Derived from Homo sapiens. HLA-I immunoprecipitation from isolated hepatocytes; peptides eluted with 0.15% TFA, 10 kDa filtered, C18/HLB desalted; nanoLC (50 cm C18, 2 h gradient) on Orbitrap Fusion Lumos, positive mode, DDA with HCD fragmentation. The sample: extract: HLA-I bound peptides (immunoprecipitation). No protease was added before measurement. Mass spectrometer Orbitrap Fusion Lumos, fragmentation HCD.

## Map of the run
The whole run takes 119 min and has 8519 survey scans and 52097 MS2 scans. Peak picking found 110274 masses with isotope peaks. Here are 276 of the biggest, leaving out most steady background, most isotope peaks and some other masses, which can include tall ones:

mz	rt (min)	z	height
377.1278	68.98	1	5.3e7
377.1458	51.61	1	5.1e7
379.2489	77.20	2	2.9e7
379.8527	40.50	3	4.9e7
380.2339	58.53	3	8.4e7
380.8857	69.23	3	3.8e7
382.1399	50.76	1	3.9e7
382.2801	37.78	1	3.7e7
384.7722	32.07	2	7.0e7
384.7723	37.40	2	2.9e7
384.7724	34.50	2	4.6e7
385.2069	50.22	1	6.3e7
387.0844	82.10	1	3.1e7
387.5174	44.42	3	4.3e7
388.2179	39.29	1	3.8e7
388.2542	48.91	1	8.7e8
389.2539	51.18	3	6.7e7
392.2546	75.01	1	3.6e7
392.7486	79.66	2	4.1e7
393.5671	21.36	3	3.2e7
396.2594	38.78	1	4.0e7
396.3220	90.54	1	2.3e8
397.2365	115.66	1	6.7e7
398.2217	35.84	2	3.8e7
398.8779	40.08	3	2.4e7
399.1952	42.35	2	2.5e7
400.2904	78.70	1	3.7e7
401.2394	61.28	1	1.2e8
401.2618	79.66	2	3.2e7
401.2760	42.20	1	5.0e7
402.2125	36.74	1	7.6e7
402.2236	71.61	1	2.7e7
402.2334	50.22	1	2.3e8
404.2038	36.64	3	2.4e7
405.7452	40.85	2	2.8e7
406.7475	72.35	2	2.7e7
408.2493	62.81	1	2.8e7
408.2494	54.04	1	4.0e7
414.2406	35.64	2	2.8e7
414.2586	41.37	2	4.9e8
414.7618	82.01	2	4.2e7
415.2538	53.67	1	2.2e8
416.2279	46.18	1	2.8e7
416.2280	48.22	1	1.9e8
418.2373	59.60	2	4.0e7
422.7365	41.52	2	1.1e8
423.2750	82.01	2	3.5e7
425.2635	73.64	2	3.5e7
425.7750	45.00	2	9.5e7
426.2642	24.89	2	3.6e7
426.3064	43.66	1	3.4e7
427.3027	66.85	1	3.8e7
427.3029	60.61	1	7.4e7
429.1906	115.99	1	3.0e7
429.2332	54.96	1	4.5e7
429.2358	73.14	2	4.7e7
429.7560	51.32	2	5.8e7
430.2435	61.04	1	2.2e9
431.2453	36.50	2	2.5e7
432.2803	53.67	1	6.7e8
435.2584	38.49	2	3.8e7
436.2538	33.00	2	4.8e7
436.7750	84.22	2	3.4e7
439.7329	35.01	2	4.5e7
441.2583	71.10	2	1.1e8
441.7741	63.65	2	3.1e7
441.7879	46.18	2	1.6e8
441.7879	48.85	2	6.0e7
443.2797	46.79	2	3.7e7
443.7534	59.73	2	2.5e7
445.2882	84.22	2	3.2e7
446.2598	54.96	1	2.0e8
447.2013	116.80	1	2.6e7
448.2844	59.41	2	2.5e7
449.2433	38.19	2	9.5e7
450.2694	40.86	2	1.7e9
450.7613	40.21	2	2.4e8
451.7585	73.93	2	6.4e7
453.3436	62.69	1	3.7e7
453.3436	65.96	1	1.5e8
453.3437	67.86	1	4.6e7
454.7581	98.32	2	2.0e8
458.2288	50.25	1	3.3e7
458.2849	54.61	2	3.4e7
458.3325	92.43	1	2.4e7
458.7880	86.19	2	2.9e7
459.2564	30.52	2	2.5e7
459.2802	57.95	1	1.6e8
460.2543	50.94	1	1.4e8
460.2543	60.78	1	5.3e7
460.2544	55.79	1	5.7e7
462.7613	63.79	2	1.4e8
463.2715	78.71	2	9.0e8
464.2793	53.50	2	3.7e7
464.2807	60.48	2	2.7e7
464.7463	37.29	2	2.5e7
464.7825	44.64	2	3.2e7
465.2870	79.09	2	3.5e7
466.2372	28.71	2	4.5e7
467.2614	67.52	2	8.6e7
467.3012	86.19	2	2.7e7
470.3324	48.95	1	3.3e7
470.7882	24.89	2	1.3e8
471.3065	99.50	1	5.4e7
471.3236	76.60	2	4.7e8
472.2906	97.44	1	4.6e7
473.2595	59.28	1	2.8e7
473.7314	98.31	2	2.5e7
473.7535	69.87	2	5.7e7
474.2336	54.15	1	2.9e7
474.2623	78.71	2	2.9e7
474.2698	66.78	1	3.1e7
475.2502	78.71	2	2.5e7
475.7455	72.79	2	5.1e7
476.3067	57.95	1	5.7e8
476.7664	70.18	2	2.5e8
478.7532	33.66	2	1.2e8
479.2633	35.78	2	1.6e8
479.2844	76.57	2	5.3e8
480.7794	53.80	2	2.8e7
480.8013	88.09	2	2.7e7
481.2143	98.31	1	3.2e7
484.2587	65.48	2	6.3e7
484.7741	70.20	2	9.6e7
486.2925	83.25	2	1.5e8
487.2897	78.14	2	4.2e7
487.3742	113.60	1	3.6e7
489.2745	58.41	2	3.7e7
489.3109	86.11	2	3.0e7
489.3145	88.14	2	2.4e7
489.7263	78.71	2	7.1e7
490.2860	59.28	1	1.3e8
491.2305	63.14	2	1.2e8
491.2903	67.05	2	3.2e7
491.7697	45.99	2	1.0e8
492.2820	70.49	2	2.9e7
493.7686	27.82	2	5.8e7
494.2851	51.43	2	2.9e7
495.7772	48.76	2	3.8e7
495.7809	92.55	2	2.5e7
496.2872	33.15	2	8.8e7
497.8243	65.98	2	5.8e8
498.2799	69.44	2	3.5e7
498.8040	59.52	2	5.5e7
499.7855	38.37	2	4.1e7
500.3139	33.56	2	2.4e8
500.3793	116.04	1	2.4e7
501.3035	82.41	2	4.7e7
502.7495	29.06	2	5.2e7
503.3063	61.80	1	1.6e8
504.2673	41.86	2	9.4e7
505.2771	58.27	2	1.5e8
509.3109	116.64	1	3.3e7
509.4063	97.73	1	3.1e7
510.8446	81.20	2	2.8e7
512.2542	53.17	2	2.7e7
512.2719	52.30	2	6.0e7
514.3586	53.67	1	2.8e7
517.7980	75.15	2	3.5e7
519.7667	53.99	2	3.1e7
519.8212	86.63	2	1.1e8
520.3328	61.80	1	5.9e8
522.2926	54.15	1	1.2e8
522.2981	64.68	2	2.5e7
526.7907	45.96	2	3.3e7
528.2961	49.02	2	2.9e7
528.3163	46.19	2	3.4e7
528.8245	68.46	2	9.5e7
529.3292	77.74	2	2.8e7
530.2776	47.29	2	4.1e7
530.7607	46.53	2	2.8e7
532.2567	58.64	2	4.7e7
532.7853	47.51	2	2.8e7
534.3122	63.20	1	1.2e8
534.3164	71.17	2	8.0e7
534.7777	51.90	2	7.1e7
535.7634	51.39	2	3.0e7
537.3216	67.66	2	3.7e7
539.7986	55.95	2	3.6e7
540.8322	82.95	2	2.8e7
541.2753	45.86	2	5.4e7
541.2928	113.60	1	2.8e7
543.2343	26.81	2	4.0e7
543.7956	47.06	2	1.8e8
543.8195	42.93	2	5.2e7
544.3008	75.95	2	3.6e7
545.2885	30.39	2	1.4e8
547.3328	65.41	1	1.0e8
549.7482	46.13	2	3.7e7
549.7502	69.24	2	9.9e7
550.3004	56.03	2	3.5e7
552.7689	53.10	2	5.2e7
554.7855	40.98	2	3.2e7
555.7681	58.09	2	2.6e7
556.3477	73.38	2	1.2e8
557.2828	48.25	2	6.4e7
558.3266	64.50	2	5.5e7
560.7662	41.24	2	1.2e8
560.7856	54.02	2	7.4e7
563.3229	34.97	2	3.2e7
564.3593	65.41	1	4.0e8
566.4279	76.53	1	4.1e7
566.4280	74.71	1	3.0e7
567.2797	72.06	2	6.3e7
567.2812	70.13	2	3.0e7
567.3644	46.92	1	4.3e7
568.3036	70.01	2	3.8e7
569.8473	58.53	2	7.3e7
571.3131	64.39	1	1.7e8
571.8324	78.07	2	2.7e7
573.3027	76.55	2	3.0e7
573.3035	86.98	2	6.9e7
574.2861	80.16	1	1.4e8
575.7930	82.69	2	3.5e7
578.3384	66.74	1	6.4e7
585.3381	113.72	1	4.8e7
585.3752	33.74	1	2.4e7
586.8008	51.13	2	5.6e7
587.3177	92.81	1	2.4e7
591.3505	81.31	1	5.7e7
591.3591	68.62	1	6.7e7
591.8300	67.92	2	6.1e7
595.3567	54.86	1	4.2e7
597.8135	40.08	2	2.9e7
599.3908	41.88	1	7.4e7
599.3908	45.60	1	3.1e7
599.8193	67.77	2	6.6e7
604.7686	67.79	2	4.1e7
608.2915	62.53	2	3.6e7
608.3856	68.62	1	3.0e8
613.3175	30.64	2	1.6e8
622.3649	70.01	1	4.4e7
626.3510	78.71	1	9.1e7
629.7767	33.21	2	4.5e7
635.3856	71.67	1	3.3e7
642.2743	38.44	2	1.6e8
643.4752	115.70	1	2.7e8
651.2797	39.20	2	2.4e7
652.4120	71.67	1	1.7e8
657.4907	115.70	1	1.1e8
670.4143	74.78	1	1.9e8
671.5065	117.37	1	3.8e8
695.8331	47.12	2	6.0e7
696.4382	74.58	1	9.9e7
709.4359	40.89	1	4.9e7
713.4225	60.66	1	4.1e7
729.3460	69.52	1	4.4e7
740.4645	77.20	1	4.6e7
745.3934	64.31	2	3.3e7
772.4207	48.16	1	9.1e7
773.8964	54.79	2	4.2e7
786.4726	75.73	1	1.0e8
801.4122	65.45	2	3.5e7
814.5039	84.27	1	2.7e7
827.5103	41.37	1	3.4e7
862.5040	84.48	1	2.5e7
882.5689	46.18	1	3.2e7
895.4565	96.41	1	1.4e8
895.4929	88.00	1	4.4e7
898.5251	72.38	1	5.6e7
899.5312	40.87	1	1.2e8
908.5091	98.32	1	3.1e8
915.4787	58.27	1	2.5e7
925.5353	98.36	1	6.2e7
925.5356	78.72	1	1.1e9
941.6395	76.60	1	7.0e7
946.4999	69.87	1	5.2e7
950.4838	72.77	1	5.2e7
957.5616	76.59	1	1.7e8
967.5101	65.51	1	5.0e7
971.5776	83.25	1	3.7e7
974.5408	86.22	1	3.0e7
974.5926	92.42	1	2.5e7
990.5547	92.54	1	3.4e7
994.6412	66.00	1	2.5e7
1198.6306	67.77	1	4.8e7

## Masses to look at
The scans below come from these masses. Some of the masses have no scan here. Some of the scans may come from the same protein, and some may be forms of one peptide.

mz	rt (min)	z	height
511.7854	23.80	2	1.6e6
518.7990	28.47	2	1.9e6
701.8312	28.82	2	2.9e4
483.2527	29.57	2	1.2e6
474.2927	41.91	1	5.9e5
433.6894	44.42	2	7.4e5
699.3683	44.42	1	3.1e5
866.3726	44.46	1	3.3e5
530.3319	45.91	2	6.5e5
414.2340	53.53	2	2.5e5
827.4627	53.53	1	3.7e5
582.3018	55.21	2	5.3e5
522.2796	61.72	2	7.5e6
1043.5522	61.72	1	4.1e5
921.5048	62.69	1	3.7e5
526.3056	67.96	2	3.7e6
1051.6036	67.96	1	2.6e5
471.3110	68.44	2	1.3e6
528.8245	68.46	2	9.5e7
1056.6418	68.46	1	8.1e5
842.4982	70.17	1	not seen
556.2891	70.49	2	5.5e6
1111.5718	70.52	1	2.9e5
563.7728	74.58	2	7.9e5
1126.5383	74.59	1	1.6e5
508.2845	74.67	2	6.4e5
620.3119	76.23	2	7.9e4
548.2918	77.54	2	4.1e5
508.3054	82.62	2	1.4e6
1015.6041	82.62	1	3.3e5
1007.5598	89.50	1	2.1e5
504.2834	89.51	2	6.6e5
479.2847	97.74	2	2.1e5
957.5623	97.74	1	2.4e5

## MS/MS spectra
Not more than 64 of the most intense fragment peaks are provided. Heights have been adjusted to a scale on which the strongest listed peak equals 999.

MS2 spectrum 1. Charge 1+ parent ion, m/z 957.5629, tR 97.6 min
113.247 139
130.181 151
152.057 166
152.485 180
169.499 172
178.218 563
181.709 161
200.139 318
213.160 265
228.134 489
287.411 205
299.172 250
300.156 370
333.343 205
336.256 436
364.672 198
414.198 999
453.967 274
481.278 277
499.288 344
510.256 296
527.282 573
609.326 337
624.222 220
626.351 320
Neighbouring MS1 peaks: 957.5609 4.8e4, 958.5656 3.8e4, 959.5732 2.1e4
Potential peptides:
1) NLADLVISI 98%
Protein: Terminal uridylyltransferase 7 (TUT7, Q5VYS8)
Ion assignments: a2 at 200.139, LV internal at 213.160, b2 at 228.134, b3 at 299.172, LAD internal at 300.156, b4 at 414.198, a5 at 499.288, b5-NH3 at 510.256, b5 at 527.282, b6-NH3 at 609.326, b6 at 626.351

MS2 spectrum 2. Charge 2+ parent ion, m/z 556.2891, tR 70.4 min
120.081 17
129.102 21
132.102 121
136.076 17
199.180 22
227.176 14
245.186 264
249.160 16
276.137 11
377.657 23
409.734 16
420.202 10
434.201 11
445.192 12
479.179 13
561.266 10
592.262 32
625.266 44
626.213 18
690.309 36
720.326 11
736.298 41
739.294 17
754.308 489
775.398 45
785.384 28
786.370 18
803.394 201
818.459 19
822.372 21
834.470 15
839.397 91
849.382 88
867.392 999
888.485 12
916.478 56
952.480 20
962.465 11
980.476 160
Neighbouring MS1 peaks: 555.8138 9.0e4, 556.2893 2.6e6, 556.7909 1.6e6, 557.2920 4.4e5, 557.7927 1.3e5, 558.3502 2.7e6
Potential peptides:
1) KM[Oxidation]FSDEILL 99%
Protein: Protein O-glucosyltransferase 3 (POGLUT3, Q7Z4H8)
Ion assignments: Imm-F at 120.081, y1 at 132.102, y2-H2O at 227.176, y2 at 245.186, b2 at 276.137, b6++ at 377.657, b7++ at 434.201, SDEI internal at 445.192, FSDE internal at 479.179, b5-CH4SO at 561.266, b5 at 625.266, b6-CH4SO at 690.309, b6-H2O at 736.298, b6 at 754.308, b7-CH4SO at 803.394, a7 at 839.397, b7-H2O at 849.382, b7 at 867.392, b8-CH4SO at 916.478, a8 at 952.480, b8-H2O at 962.465, b8 at 980.476

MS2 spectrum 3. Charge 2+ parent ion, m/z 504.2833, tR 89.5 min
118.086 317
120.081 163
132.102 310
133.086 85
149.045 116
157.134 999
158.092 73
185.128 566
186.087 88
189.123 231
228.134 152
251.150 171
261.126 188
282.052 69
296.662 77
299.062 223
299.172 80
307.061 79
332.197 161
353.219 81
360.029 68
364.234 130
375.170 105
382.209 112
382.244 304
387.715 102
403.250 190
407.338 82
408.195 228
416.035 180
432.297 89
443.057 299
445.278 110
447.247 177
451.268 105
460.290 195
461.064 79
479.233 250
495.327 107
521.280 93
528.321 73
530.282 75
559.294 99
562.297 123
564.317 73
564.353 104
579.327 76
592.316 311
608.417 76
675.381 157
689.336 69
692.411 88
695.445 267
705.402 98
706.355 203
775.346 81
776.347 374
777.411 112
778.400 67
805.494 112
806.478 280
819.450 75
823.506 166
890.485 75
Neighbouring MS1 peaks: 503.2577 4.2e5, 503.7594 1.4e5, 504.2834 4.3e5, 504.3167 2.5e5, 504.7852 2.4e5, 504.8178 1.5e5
Potential peptides:
1) IAFLM[Oxidation]INAV 99%
Protein: Transmembrane protein 50A (TMEM50A, O95807)
Ion assignments: y1 at 118.086, Imm-F at 120.081, a2 at 157.134, b2 at 185.128, y2 at 189.123, INA internal at 299.172, b3 at 332.197, M[Oxidation]IN internal at 375.170, FLM[Oxidation] internal at 408.195, b4 at 445.278, AFLM[Oxidation] internal at 479.233, FLM[Oxidation]I internal at 521.280, b5-CH4SO at 528.321, b5 at 592.316, b6 at 705.402, b7 at 819.450, b8 at 890.485

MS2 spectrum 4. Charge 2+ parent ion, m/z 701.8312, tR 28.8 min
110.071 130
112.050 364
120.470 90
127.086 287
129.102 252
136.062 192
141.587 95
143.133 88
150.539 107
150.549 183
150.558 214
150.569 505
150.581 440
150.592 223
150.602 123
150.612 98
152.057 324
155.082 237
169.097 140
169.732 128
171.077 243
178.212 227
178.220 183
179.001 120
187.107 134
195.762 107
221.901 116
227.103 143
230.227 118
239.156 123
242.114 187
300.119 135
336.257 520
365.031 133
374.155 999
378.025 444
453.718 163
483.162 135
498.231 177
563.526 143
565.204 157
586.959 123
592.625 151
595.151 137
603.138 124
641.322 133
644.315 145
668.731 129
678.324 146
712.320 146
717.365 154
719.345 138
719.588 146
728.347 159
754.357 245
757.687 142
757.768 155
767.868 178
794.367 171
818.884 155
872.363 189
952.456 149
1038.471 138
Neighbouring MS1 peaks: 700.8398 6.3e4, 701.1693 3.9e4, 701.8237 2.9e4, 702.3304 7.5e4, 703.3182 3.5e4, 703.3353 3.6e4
Potential peptides: no reliable match

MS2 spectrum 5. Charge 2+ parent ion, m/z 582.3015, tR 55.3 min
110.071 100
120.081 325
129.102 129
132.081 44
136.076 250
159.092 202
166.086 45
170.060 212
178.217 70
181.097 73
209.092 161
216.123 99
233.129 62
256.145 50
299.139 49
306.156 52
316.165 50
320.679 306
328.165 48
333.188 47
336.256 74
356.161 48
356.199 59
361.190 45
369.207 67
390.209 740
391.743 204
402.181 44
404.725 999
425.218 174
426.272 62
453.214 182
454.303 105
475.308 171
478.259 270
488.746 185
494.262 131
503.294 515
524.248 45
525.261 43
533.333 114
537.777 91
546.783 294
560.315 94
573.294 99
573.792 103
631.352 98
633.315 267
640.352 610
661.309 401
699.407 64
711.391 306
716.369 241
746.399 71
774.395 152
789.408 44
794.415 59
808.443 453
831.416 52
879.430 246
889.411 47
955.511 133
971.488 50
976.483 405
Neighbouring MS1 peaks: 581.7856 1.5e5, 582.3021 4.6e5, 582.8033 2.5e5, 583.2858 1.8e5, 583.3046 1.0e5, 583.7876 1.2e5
Potential peptides:
1) [Gln->pyro-Glu]-QPFPAHIGRSA 99%
Protein: ARF GTPase-activating protein GIT2 (GIT2, Q14161)
Ion assignments: Imm-H at 110.071, Imm-F at 120.081, a2 at 181.097, b2 at 209.092, PAH internal at 306.156, y3-NH3 at 316.165, y6++ at 320.679, a3 at 328.165, y3 at 333.188, b3 at 356.161, y7++ at 356.199, y4 at 390.209, y8++ at 404.725, a4 at 425.218, b4 at 453.214, y9++ at 478.259, b9++ at 494.262, y5 at 503.294, b5 at 524.248, b10++ at 537.777, parent-H2O++ at 573.294, parent-NH3++ at 573.792, a6 at 633.315, y6 at 640.352, b6 at 661.309, y7 at 711.391, a7 at 746.399, b7 at 774.395, y8 at 808.443, b8 at 831.416, y9 at 955.511

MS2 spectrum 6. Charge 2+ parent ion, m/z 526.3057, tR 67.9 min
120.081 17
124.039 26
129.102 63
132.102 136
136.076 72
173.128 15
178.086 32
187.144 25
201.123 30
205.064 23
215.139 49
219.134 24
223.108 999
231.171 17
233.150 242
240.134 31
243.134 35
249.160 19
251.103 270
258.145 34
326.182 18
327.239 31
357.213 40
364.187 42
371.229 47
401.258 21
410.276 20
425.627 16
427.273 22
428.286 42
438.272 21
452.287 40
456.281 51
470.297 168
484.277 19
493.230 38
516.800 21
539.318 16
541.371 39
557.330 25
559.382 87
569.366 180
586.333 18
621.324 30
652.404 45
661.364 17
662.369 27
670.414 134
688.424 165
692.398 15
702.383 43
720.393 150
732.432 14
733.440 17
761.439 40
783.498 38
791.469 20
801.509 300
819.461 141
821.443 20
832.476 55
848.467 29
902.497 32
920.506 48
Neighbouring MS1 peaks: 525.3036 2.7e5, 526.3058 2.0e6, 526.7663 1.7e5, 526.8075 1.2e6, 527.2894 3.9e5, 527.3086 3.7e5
Potential peptides:
1) SYLEKVVTL 99%
Protein: ABI gene family member 3 (ABI3, Q9P2A4)
Ion assignments: y1 at 132.102, Imm-Y at 136.076, VT-CO internal at 173.128, VT internal at 201.123, y2-H2O at 215.139, a2 at 223.108, y2 at 233.150, EK-H2O internal at 240.134, LE internal at 243.134, b2 at 251.103, EK internal at 258.145, KVV internal at 327.239, EKV internal at 357.213, b3 at 364.187, LEK internal at 371.229, y7++ at 401.258, KVVT internal at 428.286, EKVV internal at 456.281, LEKV internal at 470.297, b4 at 493.230, y5-H2O at 541.371, y5 at 559.382, b5 at 621.324, y6-H2O at 670.414, y6 at 688.424, a6 at 692.398, b6-H2O at 702.383, b6 at 720.393, y7-H2O at 783.498, a7 at 791.469, y7 at 801.509, b7 at 819.461, b8-H2O at 902.497, b8 at 920.506

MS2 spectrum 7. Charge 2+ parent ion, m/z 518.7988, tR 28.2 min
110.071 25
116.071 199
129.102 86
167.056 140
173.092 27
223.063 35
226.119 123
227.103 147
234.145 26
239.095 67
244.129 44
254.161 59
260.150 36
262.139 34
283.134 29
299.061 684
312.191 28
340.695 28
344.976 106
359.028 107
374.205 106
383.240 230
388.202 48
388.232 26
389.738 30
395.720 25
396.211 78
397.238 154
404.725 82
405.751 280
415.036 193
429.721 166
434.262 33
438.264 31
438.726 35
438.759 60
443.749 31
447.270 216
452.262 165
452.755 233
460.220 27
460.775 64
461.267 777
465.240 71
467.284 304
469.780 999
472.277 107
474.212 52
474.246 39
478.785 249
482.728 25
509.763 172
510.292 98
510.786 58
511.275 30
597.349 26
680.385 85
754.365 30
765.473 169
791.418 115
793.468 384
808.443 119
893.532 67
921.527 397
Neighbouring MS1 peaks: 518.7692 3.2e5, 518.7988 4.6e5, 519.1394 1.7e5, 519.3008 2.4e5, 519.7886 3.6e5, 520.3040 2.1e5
Potential peptides:
1) RPKSPGGIQP 80%
Protein: Leucine-rich alpha-2-glycoprotein (LRG1, P02750), if the peptide is right
Ion assignments: y1 at 116.071, y2-H2O at 226.119, y2-NH3 at 227.103, y2 at 244.129, b2 at 254.161, b7++ at 340.695, b8-H2O++ at 388.232, b8++ at 397.238, b4-NH3 at 452.262, b9-NH3++ at 452.755, b9++ at 461.267, b7 at 680.385, a8 at 765.473, b8 at 793.468, a9 at 893.532, b9 at 921.527

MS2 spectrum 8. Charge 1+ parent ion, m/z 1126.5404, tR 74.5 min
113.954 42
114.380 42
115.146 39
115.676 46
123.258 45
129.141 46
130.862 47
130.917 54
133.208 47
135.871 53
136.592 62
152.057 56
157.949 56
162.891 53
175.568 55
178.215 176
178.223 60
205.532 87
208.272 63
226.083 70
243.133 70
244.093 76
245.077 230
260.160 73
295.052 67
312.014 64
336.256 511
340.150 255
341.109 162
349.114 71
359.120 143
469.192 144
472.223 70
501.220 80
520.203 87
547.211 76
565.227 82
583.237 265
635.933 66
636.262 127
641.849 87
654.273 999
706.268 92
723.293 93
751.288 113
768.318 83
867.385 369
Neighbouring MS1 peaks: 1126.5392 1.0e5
Potential peptides:
1) [Gln->pyro-Glu]-QLDENANVQL 99%
Protein: Cytochrome P450 1A1 (CYP1A1, P04798)
Ion assignments: EN-H2O internal at 226.083, EN internal at 244.093, DE internal at 245.077, y2 at 260.160, b3 at 340.150, DEN-H2O internal at 341.109, DEN internal at 359.120, b4 at 469.192, b5-H2O at 565.227, b5 at 583.237, b6-H2O at 636.262, b6 at 654.273, b7-NH3 at 751.288, b7 at 768.318, b8 at 867.385

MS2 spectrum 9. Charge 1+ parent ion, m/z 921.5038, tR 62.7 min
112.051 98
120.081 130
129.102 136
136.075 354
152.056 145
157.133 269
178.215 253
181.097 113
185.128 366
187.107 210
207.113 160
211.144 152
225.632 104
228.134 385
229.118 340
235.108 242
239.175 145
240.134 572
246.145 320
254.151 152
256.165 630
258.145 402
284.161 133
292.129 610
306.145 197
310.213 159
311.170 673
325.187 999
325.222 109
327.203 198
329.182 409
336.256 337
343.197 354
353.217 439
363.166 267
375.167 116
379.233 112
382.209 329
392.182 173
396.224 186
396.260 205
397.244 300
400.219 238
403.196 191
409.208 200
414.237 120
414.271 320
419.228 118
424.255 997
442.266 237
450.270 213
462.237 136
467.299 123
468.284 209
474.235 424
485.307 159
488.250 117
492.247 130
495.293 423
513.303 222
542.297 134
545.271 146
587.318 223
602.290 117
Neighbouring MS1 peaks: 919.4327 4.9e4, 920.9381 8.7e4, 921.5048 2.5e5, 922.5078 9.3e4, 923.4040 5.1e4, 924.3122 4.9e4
Potential peptides:
1) ALASVAYQV 99%
Protein: ABI gene family member 3 (ABI3, Q9P2A4)
Ion assignments: Imm-Y at 136.075, a2 at 157.133, b2 at 185.128, y2-H2O at 228.134, ASV-H2O internal at 240.134, y2 at 246.145, b3 at 256.165, ASV internal at 258.145, b4-H2O at 325.187, ASVA internal at 329.182, b4 at 343.197, AYQ internal at 363.166, y3 at 409.208, a5 at 414.271, b5-H2O at 424.255, b5 at 442.266, y4-H2O at 462.237, a6 at 485.307, b6-H2O at 495.293, b6 at 513.303

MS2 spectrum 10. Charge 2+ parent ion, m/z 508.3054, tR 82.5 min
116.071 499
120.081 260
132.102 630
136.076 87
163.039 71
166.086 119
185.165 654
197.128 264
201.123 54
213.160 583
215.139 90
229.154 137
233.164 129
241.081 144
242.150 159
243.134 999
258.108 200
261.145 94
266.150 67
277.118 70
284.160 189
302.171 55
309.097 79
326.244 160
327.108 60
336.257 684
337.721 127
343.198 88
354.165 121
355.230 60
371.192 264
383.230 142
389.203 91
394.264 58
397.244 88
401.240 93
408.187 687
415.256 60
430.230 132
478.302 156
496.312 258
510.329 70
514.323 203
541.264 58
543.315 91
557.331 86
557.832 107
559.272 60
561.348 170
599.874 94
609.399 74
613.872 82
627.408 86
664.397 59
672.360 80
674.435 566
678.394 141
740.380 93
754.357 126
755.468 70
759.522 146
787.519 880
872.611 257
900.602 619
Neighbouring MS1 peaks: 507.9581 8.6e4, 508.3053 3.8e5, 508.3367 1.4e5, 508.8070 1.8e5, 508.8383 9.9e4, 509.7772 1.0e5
Potential peptides:
1) VLISTLQEL 99%
Protein: Cytochrome P450 1A1 (CYP1A1, P04798)
Ion assignments: y1 at 132.102, a2 at 185.165, b2 at 213.160, y2-H2O at 243.134, y2 at 261.145, IST-H2O internal at 284.160, IST internal at 302.171, b3 at 326.244, TLQ internal at 343.198, y3-H2O at 371.192, y3 at 389.203, LIST internal at 415.256, STLQ internal at 430.230, b5-H2O at 496.312, b5 at 514.323, b6-H2O at 609.399, b6 at 627.408, y6-H2O at 672.360, b7 at 755.468

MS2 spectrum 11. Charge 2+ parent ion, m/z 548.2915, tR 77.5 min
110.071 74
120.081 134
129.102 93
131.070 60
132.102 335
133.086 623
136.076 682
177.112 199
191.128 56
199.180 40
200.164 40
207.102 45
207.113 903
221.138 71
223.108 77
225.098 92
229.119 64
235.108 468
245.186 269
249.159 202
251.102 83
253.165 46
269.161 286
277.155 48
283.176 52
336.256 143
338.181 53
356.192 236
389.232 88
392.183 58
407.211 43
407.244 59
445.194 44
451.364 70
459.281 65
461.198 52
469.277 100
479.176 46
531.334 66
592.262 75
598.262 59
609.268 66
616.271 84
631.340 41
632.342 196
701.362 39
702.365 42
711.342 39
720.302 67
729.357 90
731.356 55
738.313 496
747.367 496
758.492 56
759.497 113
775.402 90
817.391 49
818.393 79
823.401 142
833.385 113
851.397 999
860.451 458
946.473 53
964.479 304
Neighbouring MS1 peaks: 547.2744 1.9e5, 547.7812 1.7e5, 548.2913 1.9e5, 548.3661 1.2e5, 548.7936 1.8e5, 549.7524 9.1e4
Compared with scan 2, this peptide measures about 16.00 Da lighter. Shared peaks include that scan's y1 and y2. Shifted by that mass: that scan's b5 to 609.268, b6 to 738.313, b7 to 851.397, b8 to 964.479.
Potential peptides:
1) KMFSDEILL 99%
Protein: Protein O-glucosyltransferase 3 (POGLUT3, Q7Z4H8)
Ion assignments: Imm-F at 120.081, y1 at 132.102, y2 at 245.186, b3 at 407.211, SDEI internal at 445.194, FSDE internal at 479.176, b5 at 609.268, b6-H2O at 720.302, b6 at 738.313, a7 at 823.401, b7-H2O at 833.385, b7 at 851.397, b8-H2O at 946.473, b8 at 964.479

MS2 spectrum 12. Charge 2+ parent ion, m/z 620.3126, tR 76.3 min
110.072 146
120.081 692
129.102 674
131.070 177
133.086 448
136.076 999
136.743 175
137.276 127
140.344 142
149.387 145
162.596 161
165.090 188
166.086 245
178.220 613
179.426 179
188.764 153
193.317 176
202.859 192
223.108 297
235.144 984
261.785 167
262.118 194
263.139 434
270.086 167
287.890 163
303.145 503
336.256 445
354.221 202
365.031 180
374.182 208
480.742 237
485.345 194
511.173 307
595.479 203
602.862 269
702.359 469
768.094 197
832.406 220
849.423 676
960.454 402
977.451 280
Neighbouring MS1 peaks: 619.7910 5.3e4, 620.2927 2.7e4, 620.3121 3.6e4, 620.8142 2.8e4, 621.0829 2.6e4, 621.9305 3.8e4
Potential peptides:
1) VYQFGSALAHF 98%
Protein: Membrane progestin receptor alpha (PAQR7, Q86WK9)
Ion assignments: Imm-H at 110.072, Imm-F at 120.081, Imm-Y at 136.076, y1 at 166.086, a2 at 235.144, b2 at 263.139, y2 at 303.145, y3 at 374.182, y7 at 702.359, y8 at 849.423, y9-NH3 at 960.454

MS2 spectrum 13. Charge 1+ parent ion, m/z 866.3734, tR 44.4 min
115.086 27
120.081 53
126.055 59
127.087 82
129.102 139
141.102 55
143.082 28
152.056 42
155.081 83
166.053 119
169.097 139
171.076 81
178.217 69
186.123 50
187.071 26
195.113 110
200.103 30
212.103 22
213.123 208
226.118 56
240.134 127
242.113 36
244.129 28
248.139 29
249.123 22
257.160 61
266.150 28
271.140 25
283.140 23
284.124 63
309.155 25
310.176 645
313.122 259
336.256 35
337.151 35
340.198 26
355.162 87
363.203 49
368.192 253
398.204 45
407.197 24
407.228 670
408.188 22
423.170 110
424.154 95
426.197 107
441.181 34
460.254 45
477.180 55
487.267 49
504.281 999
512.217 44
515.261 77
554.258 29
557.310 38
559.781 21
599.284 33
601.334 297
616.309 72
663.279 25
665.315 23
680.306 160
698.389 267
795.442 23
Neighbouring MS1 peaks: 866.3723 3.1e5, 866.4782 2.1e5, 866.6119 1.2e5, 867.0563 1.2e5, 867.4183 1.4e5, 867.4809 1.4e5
Potential peptides:
1) DAPAAQFM[Oxidation] 99%
Protein: Kelch-like ECH-associated protein 1 (KEAP1, Q14145)
Ion assignments: Imm-F at 120.081, y1 at 166.053, b2 at 187.071, y2-CH4SO at 249.123, b3 at 284.124, y2 at 313.122, b4-H2O at 337.151, b4 at 355.162, a5 at 398.204, b5-H2O at 408.188, y3-H2O at 423.170, b5 at 426.197, y3 at 441.181, y4 at 512.217, b6 at 554.258, y6-CH4SO at 616.309, y6-NH3 at 663.279, y6 at 680.306

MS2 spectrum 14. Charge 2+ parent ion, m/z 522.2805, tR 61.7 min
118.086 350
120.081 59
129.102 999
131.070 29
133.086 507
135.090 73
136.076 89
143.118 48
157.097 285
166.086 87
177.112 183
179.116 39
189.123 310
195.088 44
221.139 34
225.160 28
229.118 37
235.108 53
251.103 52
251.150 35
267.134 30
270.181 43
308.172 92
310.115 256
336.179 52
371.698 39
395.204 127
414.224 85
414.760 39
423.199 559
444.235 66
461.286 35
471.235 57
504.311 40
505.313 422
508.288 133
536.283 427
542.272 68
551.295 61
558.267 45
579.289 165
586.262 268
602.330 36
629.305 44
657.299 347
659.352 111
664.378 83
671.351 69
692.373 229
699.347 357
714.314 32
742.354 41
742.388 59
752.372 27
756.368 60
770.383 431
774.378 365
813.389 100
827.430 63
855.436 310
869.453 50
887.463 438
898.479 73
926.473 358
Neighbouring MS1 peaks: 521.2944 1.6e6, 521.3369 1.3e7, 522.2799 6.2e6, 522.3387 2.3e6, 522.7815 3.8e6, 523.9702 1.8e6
Potential peptides:
1) GVIDGHIYAV 99%
Protein: Kelch-like ECH-associated protein 1 (KEAP1, Q14145)
Ion assignments: y1 at 118.086, a2 at 129.102, Imm-Y at 136.076, b2 at 157.097, y2 at 189.123, GH internal at 195.088, ID internal at 229.118, YA internal at 235.108, HI internal at 251.150, b3 at 270.181, GHI internal at 308.172, DGH internal at 310.115, IDGH internal at 423.199, y8++ at 444.235, GHIY internal at 471.235, a6 at 551.295, b6 at 579.289, y5 at 602.330, y6 at 659.352, a7 at 664.378, b7 at 692.373, y7-H2O at 756.368, y7 at 774.378, b8 at 855.436, y8-H2O at 869.453, y8 at 887.463, a9 at 898.479, b9 at 926.473

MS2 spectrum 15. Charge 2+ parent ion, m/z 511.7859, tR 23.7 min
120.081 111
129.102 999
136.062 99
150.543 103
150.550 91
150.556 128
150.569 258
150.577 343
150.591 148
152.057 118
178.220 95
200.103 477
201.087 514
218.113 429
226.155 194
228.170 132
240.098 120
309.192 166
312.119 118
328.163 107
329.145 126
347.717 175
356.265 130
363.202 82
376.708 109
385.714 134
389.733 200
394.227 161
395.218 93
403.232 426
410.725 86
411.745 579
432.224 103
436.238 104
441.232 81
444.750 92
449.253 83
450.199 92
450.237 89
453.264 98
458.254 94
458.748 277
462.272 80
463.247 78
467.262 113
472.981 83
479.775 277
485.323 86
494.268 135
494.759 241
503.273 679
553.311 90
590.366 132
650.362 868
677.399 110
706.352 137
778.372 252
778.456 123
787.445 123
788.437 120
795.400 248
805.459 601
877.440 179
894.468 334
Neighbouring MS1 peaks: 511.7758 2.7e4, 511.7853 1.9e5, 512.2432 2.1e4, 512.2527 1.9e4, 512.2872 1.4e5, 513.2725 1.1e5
Potential peptides:
1) KVKFSSQQA 99%
Protein: PC4 and SFRS1-interacting protein (PSIP1, O75475)
Ion assignments: Imm-F at 120.081, y2-H2O at 200.103, y2-NH3 at 201.087, y2 at 218.113, b2 at 228.170, y3-H2O at 328.163, y3-NH3 at 329.145, b3 at 356.265, KFS internal at 363.202, b7-H2O++ at 394.227, b7++ at 403.232, FSSQ internal at 450.199, KFSS internal at 450.237, b8-H2O++ at 458.254, b8-NH3++ at 458.748, VKFS internal at 462.272, b8++ at 467.262, b4-H2O at 485.323, parent-NH3++ at 503.273, b5 at 590.366, b6 at 677.399, y7-NH3 at 778.372, b7-H2O at 787.445, b7-NH3 at 788.437, y7 at 795.400, b7 at 805.459, y8-NH3 at 877.440, y8 at 894.468

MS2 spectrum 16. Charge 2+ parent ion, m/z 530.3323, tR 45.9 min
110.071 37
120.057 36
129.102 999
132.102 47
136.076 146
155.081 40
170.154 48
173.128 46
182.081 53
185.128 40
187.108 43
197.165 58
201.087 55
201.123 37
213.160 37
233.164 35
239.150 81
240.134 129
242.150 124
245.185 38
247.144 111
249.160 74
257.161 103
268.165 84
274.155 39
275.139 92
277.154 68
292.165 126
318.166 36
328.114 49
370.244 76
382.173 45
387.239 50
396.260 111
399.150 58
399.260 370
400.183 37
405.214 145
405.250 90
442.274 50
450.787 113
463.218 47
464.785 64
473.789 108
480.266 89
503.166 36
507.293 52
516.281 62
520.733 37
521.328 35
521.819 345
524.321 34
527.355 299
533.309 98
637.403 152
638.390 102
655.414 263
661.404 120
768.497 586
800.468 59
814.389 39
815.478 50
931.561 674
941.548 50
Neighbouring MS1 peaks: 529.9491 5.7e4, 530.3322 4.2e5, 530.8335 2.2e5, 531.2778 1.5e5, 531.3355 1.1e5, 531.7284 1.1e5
Potential peptides:
1) KYIQKPGLL 99%
Protein: Membrane progestin receptor alpha (PAQR7, Q86WK9)
Ion assignments: y1 at 132.102, Imm-Y at 136.076, PG internal at 155.081, IQ internal at 242.150, y2 at 245.185, YI-CO internal at 249.160, QK internal at 257.161, PGL internal at 268.165, b2-H2O at 274.155, b2-NH3 at 275.139, YI internal at 277.154, b2 at 292.165, IQK internal at 370.244, b3-H2O at 387.239, KPGL internal at 396.260, y4 at 399.260, YIQ internal at 405.214, b3 at 405.250, b8++ at 464.785, b4-NH3 at 516.281, parent-H2O++ at 521.328, parent-NH3++ at 521.819, y5 at 527.355, b4 at 533.309, y6-NH3 at 638.390, y6 at 655.414, b5 at 661.404, y7 at 768.497, b7 at 815.478, y8 at 931.561

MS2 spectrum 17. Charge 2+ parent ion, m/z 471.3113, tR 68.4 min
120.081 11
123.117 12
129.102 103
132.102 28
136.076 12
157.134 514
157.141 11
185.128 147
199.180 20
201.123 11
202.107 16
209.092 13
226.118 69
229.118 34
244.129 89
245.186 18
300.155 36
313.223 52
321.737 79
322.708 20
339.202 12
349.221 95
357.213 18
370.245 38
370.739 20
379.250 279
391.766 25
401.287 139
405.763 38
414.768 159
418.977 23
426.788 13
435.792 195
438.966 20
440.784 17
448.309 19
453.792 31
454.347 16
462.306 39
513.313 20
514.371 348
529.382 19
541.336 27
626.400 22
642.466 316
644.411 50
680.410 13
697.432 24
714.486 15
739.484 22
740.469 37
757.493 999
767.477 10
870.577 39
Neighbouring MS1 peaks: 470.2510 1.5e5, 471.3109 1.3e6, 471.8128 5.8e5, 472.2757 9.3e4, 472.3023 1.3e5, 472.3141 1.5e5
Potential peptides:
1) ALDKIRLI 99%
Protein: Endoplasmin (HSP90B1, P14625)
Ion assignments: y1 at 132.102, a2 at 157.134, b2 at 185.128, LD-CO internal at 201.123, LD internal at 229.118, DK internal at 244.129, y2 at 245.186, b3 at 300.155, y5-NH3++ at 313.223, y5++ at 321.737, b6++ at 349.221, LDK internal at 357.213, y6-H2O++ at 370.245, y6-NH3++ at 370.739, y6++ at 379.250, y3 at 401.287, b7++ at 405.763, y7-H2O++ at 426.788, y7++ at 435.792, parent-H2O++ at 462.306, DKIR internal at 513.313, y4 at 514.371, b5 at 541.336, y5 at 642.466, b6-NH3 at 680.410, b6 at 697.432, y6-H2O at 739.484, y6-NH3 at 740.469, y6 at 757.493, y7 at 870.577

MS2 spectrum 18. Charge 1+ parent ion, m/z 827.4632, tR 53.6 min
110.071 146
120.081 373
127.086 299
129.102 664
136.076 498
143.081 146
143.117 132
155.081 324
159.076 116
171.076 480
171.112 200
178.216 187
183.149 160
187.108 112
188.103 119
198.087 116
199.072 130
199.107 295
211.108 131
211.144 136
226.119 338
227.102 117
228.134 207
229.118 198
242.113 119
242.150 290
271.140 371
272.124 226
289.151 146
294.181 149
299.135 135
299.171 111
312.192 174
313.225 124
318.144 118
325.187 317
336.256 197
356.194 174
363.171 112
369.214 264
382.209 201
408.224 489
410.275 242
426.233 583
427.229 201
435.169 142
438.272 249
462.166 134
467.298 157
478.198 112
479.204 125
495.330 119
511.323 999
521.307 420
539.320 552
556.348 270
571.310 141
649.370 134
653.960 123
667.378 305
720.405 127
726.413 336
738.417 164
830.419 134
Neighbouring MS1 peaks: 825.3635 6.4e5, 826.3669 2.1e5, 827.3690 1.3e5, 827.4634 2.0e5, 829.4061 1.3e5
Potential peptides:
1) TPLGGIQAA 99%
Protein: Lamina-associated polypeptide 2, isoform alpha (TMPO, P42166)
Ion assignments: y2-H2O at 143.081, a2 at 171.112, b2 at 199.107, LGG internal at 228.134, y3-H2O at 271.140, y3 at 289.151, GIQ internal at 299.171, b3 at 312.192, PLGG internal at 325.187, GGIQ internal at 356.194, b4 at 369.214, b5-H2O at 408.224, b5 at 426.233, PLGGI internal at 438.272, a6 at 511.323, b6-H2O at 521.307, b6 at 539.320, b7-H2O at 649.370, b7 at 667.378, b8-H2O at 720.405, y8 at 726.413, b8 at 738.417

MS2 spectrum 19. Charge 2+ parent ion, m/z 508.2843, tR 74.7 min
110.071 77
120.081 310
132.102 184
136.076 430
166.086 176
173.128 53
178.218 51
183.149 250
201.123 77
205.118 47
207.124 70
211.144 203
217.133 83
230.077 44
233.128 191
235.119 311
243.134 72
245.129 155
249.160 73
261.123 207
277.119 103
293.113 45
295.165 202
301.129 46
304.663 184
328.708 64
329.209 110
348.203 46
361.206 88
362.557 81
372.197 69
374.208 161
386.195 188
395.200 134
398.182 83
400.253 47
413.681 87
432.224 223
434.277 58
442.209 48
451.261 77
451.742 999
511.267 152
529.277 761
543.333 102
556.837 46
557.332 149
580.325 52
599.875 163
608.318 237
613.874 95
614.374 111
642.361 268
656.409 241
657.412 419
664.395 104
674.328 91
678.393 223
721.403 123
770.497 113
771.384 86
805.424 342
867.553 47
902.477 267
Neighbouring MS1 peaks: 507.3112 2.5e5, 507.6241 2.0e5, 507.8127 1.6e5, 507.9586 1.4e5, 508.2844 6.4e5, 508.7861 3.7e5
Potential peptides:
1) LPYLPHYI 99%
Protein: Protein transport protein Sec16A (SEC16A, O15027)
Ion assignments: Imm-H at 110.071, y1 at 132.102, Imm-Y at 136.076, a2 at 183.149, PH-CO internal at 207.124, b2 at 211.144, PY-CO internal at 233.128, PH internal at 235.119, PY internal at 261.123, y2 at 295.165, HY internal at 301.129, LPH internal at 348.203, b6++ at 361.206, b3 at 374.208, PHY internal at 398.182, y3 at 432.224, y7++ at 451.742, y4-H2O at 511.267, y4 at 529.277, PYLPH internal at 608.318, y5 at 642.361, b6 at 721.403, PYLPHY internal at 771.384, y6 at 805.424, y7 at 902.477

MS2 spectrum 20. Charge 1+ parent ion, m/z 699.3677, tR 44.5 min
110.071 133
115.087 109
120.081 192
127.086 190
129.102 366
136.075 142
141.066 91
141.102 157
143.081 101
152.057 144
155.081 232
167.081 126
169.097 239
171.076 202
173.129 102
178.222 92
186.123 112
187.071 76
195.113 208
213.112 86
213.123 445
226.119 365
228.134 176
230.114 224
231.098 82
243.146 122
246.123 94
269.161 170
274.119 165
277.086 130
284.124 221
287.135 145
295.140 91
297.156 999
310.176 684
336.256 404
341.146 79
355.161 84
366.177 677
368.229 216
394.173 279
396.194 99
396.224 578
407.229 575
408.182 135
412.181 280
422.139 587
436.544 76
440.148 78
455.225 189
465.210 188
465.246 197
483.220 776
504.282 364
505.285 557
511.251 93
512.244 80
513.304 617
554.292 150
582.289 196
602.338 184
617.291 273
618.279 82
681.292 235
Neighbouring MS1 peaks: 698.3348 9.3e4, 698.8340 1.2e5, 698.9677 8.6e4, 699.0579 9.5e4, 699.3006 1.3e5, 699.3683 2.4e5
Potential peptides:
1) DAPAGAVV 80%
2) PQEGAVV 5%
Different peptides fit this precursor.
Protein: D site-binding protein (DBP, Q10586), if the peptide is right
Ion assignments, taking the likeliest candidate: b2 at 187.071, b3 at 284.124, b4 at 355.161, b5-H2O at 394.173, b5 at 412.181, a6 at 455.225, b6-H2O at 465.210, b6 at 483.220, y6 at 513.304, a7 at 554.292, b7 at 582.289

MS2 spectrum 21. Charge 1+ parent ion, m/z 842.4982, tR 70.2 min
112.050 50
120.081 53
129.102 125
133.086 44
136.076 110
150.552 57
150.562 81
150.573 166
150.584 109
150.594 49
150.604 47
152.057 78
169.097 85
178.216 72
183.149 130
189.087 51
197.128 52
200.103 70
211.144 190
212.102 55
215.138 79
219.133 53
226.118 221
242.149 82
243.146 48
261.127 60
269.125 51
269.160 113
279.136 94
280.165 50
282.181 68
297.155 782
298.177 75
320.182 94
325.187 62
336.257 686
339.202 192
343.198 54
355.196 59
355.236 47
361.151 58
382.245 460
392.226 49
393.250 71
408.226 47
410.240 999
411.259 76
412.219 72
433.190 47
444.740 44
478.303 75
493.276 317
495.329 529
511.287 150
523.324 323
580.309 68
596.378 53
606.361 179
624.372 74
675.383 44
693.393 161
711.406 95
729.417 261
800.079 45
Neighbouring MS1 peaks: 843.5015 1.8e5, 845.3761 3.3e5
Potential peptides:
1) LPAGALTSI 99%
Protein: Patatin-like phospholipase domain-containing protein 7 (PNPLA7, Q6ZV29)
Ion assignments: a2 at 183.149, AGA internal at 200.103, b2 at 211.144, y2 at 219.133, PAG internal at 226.118, GAL internal at 242.149, b3 at 282.181, PAGA internal at 297.155, y3 at 320.182, b4 at 339.202, GALT internal at 343.198, a5 at 382.245, b5-H2O at 392.226, b5 at 410.240, a6 at 495.329, PAGALT internal at 511.287, b6 at 523.324, a7 at 596.378, b7-H2O at 606.361, b7 at 624.372, b8-H2O at 693.393, b8 at 711.406, y8 at 729.417

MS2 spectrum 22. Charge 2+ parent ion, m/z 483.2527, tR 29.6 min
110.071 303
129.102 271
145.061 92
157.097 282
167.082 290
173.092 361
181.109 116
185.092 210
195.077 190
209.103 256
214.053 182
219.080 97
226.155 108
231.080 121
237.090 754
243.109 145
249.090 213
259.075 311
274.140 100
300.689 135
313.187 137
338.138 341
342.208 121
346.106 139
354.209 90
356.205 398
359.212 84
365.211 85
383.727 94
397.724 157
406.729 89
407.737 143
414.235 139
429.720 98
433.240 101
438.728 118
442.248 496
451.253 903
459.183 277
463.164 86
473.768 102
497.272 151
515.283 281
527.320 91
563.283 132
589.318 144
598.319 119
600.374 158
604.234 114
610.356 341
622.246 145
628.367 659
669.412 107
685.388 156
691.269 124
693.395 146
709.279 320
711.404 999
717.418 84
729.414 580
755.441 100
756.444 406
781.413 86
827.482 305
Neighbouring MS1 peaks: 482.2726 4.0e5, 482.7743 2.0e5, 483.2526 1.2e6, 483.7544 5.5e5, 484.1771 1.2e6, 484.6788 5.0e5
Potential peptides:
1) SPKTTITM[Oxidation]A 99%
Protein: Protein FAM98B (FAM98B, Q52LJ0)
Ion assignments: a2 at 157.097, b2-H2O at 167.082, y2-CH4SO at 173.092, b2 at 185.092, y2-H2O at 219.080, PK internal at 226.155, TM[Oxidation]-H2O internal at 231.080, y2 at 237.090, TM[Oxidation] internal at 249.090, y3-CH4SO at 274.140, b3 at 313.187, y3 at 338.138, b7-H2O++ at 356.205, b7++ at 365.211, b4 at 414.235, b8-H2O++ at 429.720, b8++ at 438.728, parent-CH4SO++ at 451.253, b5-H2O at 497.272, b5 at 515.283, y6-CH4SO at 589.318, a6 at 600.374, b6-H2O at 610.356, b6 at 628.367, b7-H2O at 711.404, y7-CH4SO at 717.418, b7 at 729.414, y7 at 781.413

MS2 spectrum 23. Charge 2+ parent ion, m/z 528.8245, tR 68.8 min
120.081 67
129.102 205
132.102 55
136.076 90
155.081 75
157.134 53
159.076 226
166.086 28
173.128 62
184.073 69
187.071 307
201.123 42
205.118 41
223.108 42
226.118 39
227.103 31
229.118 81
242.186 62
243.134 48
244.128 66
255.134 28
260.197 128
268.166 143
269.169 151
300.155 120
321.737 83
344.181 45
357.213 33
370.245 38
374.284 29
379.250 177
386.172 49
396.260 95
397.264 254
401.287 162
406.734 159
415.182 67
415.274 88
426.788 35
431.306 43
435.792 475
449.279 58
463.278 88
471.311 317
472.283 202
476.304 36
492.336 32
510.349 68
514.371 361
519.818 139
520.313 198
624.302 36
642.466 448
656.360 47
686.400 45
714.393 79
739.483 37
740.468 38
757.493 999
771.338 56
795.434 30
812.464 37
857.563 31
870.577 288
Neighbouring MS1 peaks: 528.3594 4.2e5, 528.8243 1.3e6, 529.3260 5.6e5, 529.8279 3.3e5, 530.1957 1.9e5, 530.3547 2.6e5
Against scan 17, the neutral mass is about 115.03 Da heavier. Shared peaks include that scan's y3, y4, y5, y5++, y6, y6++, y7 and y7++. Shifted by that mass, divided by the ion's charge: that scan's b2 to 300.155 (b3 here), b3 to 415.182 (b4 here), b5 to 656.360 (b6 here), b6 to 812.464 (b7 here), b6++ to 406.734 (b7++ here).
Potential peptides:
1) DALDKIRLI 99%
Protein: Endoplasmin (HSP90B1, P14625)
Ion assignments: y1 at 132.102, a2 at 159.076, b2 at 187.071, LD-CO internal at 201.123, LD internal at 229.118, KI internal at 242.186, DK internal at 244.128, b3 at 300.155, y5++ at 321.737, LDK internal at 357.213, y6-H2O++ at 370.245, y6++ at 379.250, y3 at 401.287, b7++ at 406.734, b4 at 415.182, y7-H2O++ at 426.788, y7++ at 435.792, b8++ at 463.278, y8++ at 471.311, y4 at 514.371, parent-H2O++ at 519.818, parent-NH3++ at 520.313, y5 at 642.466, b6 at 656.360, y6-H2O at 739.483, y6-NH3 at 740.468, y6 at 757.493, b7-NH3 at 795.434, b7 at 812.464, y7 at 870.577

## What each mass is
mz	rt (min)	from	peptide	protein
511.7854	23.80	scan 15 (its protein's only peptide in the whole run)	KVKFSSQQA	PSIP1 (rests on one peptide)
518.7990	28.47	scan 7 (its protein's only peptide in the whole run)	RPKSPGGIQP (uncertain)	LRG1, if the peptide is right (rests on one peptide)
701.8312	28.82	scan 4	unknown	-
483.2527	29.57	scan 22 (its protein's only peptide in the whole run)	SPKTTITM[Oxidation]A	FAM98B (rests on one peptide)
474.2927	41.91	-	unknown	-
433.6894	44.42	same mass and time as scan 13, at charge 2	DAPAAQFM[Oxidation]	KEAP1
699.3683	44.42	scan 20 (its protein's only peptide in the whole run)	DAPAGAVV (uncertain)	DBP, if the peptide is right (rests on one peptide)
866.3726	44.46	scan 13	DAPAAQFM[Oxidation]	KEAP1
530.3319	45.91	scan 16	KYIQKPGLL	PAQR7
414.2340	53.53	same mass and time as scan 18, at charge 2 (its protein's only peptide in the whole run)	TPLGGIQAA	TMPO (rests on one peptide)
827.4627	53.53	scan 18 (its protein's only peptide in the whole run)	TPLGGIQAA	TMPO (rests on one peptide)
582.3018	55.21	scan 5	[Gln->pyro-Glu]-QPFPAHIGRSA	GIT2
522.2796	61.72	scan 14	GVIDGHIYAV	KEAP1
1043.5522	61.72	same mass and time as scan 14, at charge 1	GVIDGHIYAV	KEAP1
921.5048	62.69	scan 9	ALASVAYQV	ABI3
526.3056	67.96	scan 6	SYLEKVVTL	ABI3
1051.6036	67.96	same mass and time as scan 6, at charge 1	SYLEKVVTL	ABI3
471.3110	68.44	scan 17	ALDKIRLI	HSP90B1
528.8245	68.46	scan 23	DALDKIRLI	HSP90B1
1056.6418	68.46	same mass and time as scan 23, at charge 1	DALDKIRLI	HSP90B1
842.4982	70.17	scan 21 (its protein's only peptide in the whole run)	LPAGALTSI	PNPLA7 (rests on one peptide)
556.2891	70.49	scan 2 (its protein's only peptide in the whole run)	KM[Oxidation]FSDEILL	POGLUT3 (rests on one peptide)
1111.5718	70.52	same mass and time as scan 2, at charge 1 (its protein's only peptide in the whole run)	KM[Oxidation]FSDEILL	POGLUT3 (rests on one peptide)
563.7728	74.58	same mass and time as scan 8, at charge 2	[Gln->pyro-Glu]-QLDENANVQL	CYP1A1
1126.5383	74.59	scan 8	[Gln->pyro-Glu]-QLDENANVQL	CYP1A1
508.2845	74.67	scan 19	LPYLPHYI	SEC16A
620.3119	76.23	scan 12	VYQFGSALAHF	PAQR7
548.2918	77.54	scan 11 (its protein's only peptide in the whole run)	KMFSDEILL	POGLUT3 (rests on one peptide)
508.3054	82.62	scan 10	VLISTLQEL	CYP1A1
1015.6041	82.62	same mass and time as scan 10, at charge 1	VLISTLQEL	CYP1A1
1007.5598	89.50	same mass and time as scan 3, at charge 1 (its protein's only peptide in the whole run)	IAFLM[Oxidation]INAV	TMEM50A (rests on one peptide)
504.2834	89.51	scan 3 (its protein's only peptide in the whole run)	IAFLM[Oxidation]INAV	TMEM50A (rests on one peptide)
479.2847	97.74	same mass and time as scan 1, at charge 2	NLADLVISI	TUT7
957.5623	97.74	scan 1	NLADLVISI	TUT7

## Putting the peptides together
- Scans 6 and 9: 2 peptides of ABI gene family member 3 (ABI3, Q9P2A4). These scans cover residues 57-65 and 308-316 of its 366 residues.
- Scans 8 and 10: 2 peptides of Cytochrome P450 1A1 (CYP1A1, P04798). These scans cover residues 169-177 and 293-302 of its 512 residues.
- Scans 12 and 16: 2 peptides of Membrane progestin receptor alpha (PAQR7, Q86WK9). These scans cover residues 148-158 and 193-201 of its 346 residues.
- Scans 13 and 14: 2 peptides of Kelch-like ECH-associated protein 1 (KEAP1, Q14145). These scans cover residues 87-94 and 419-428 of its 624 residues.
- Scans 17 and 23: 2 peptides of Endoplasmin (HSP90B1, P14625). These scans cover residues 110-118 of its 803 residues.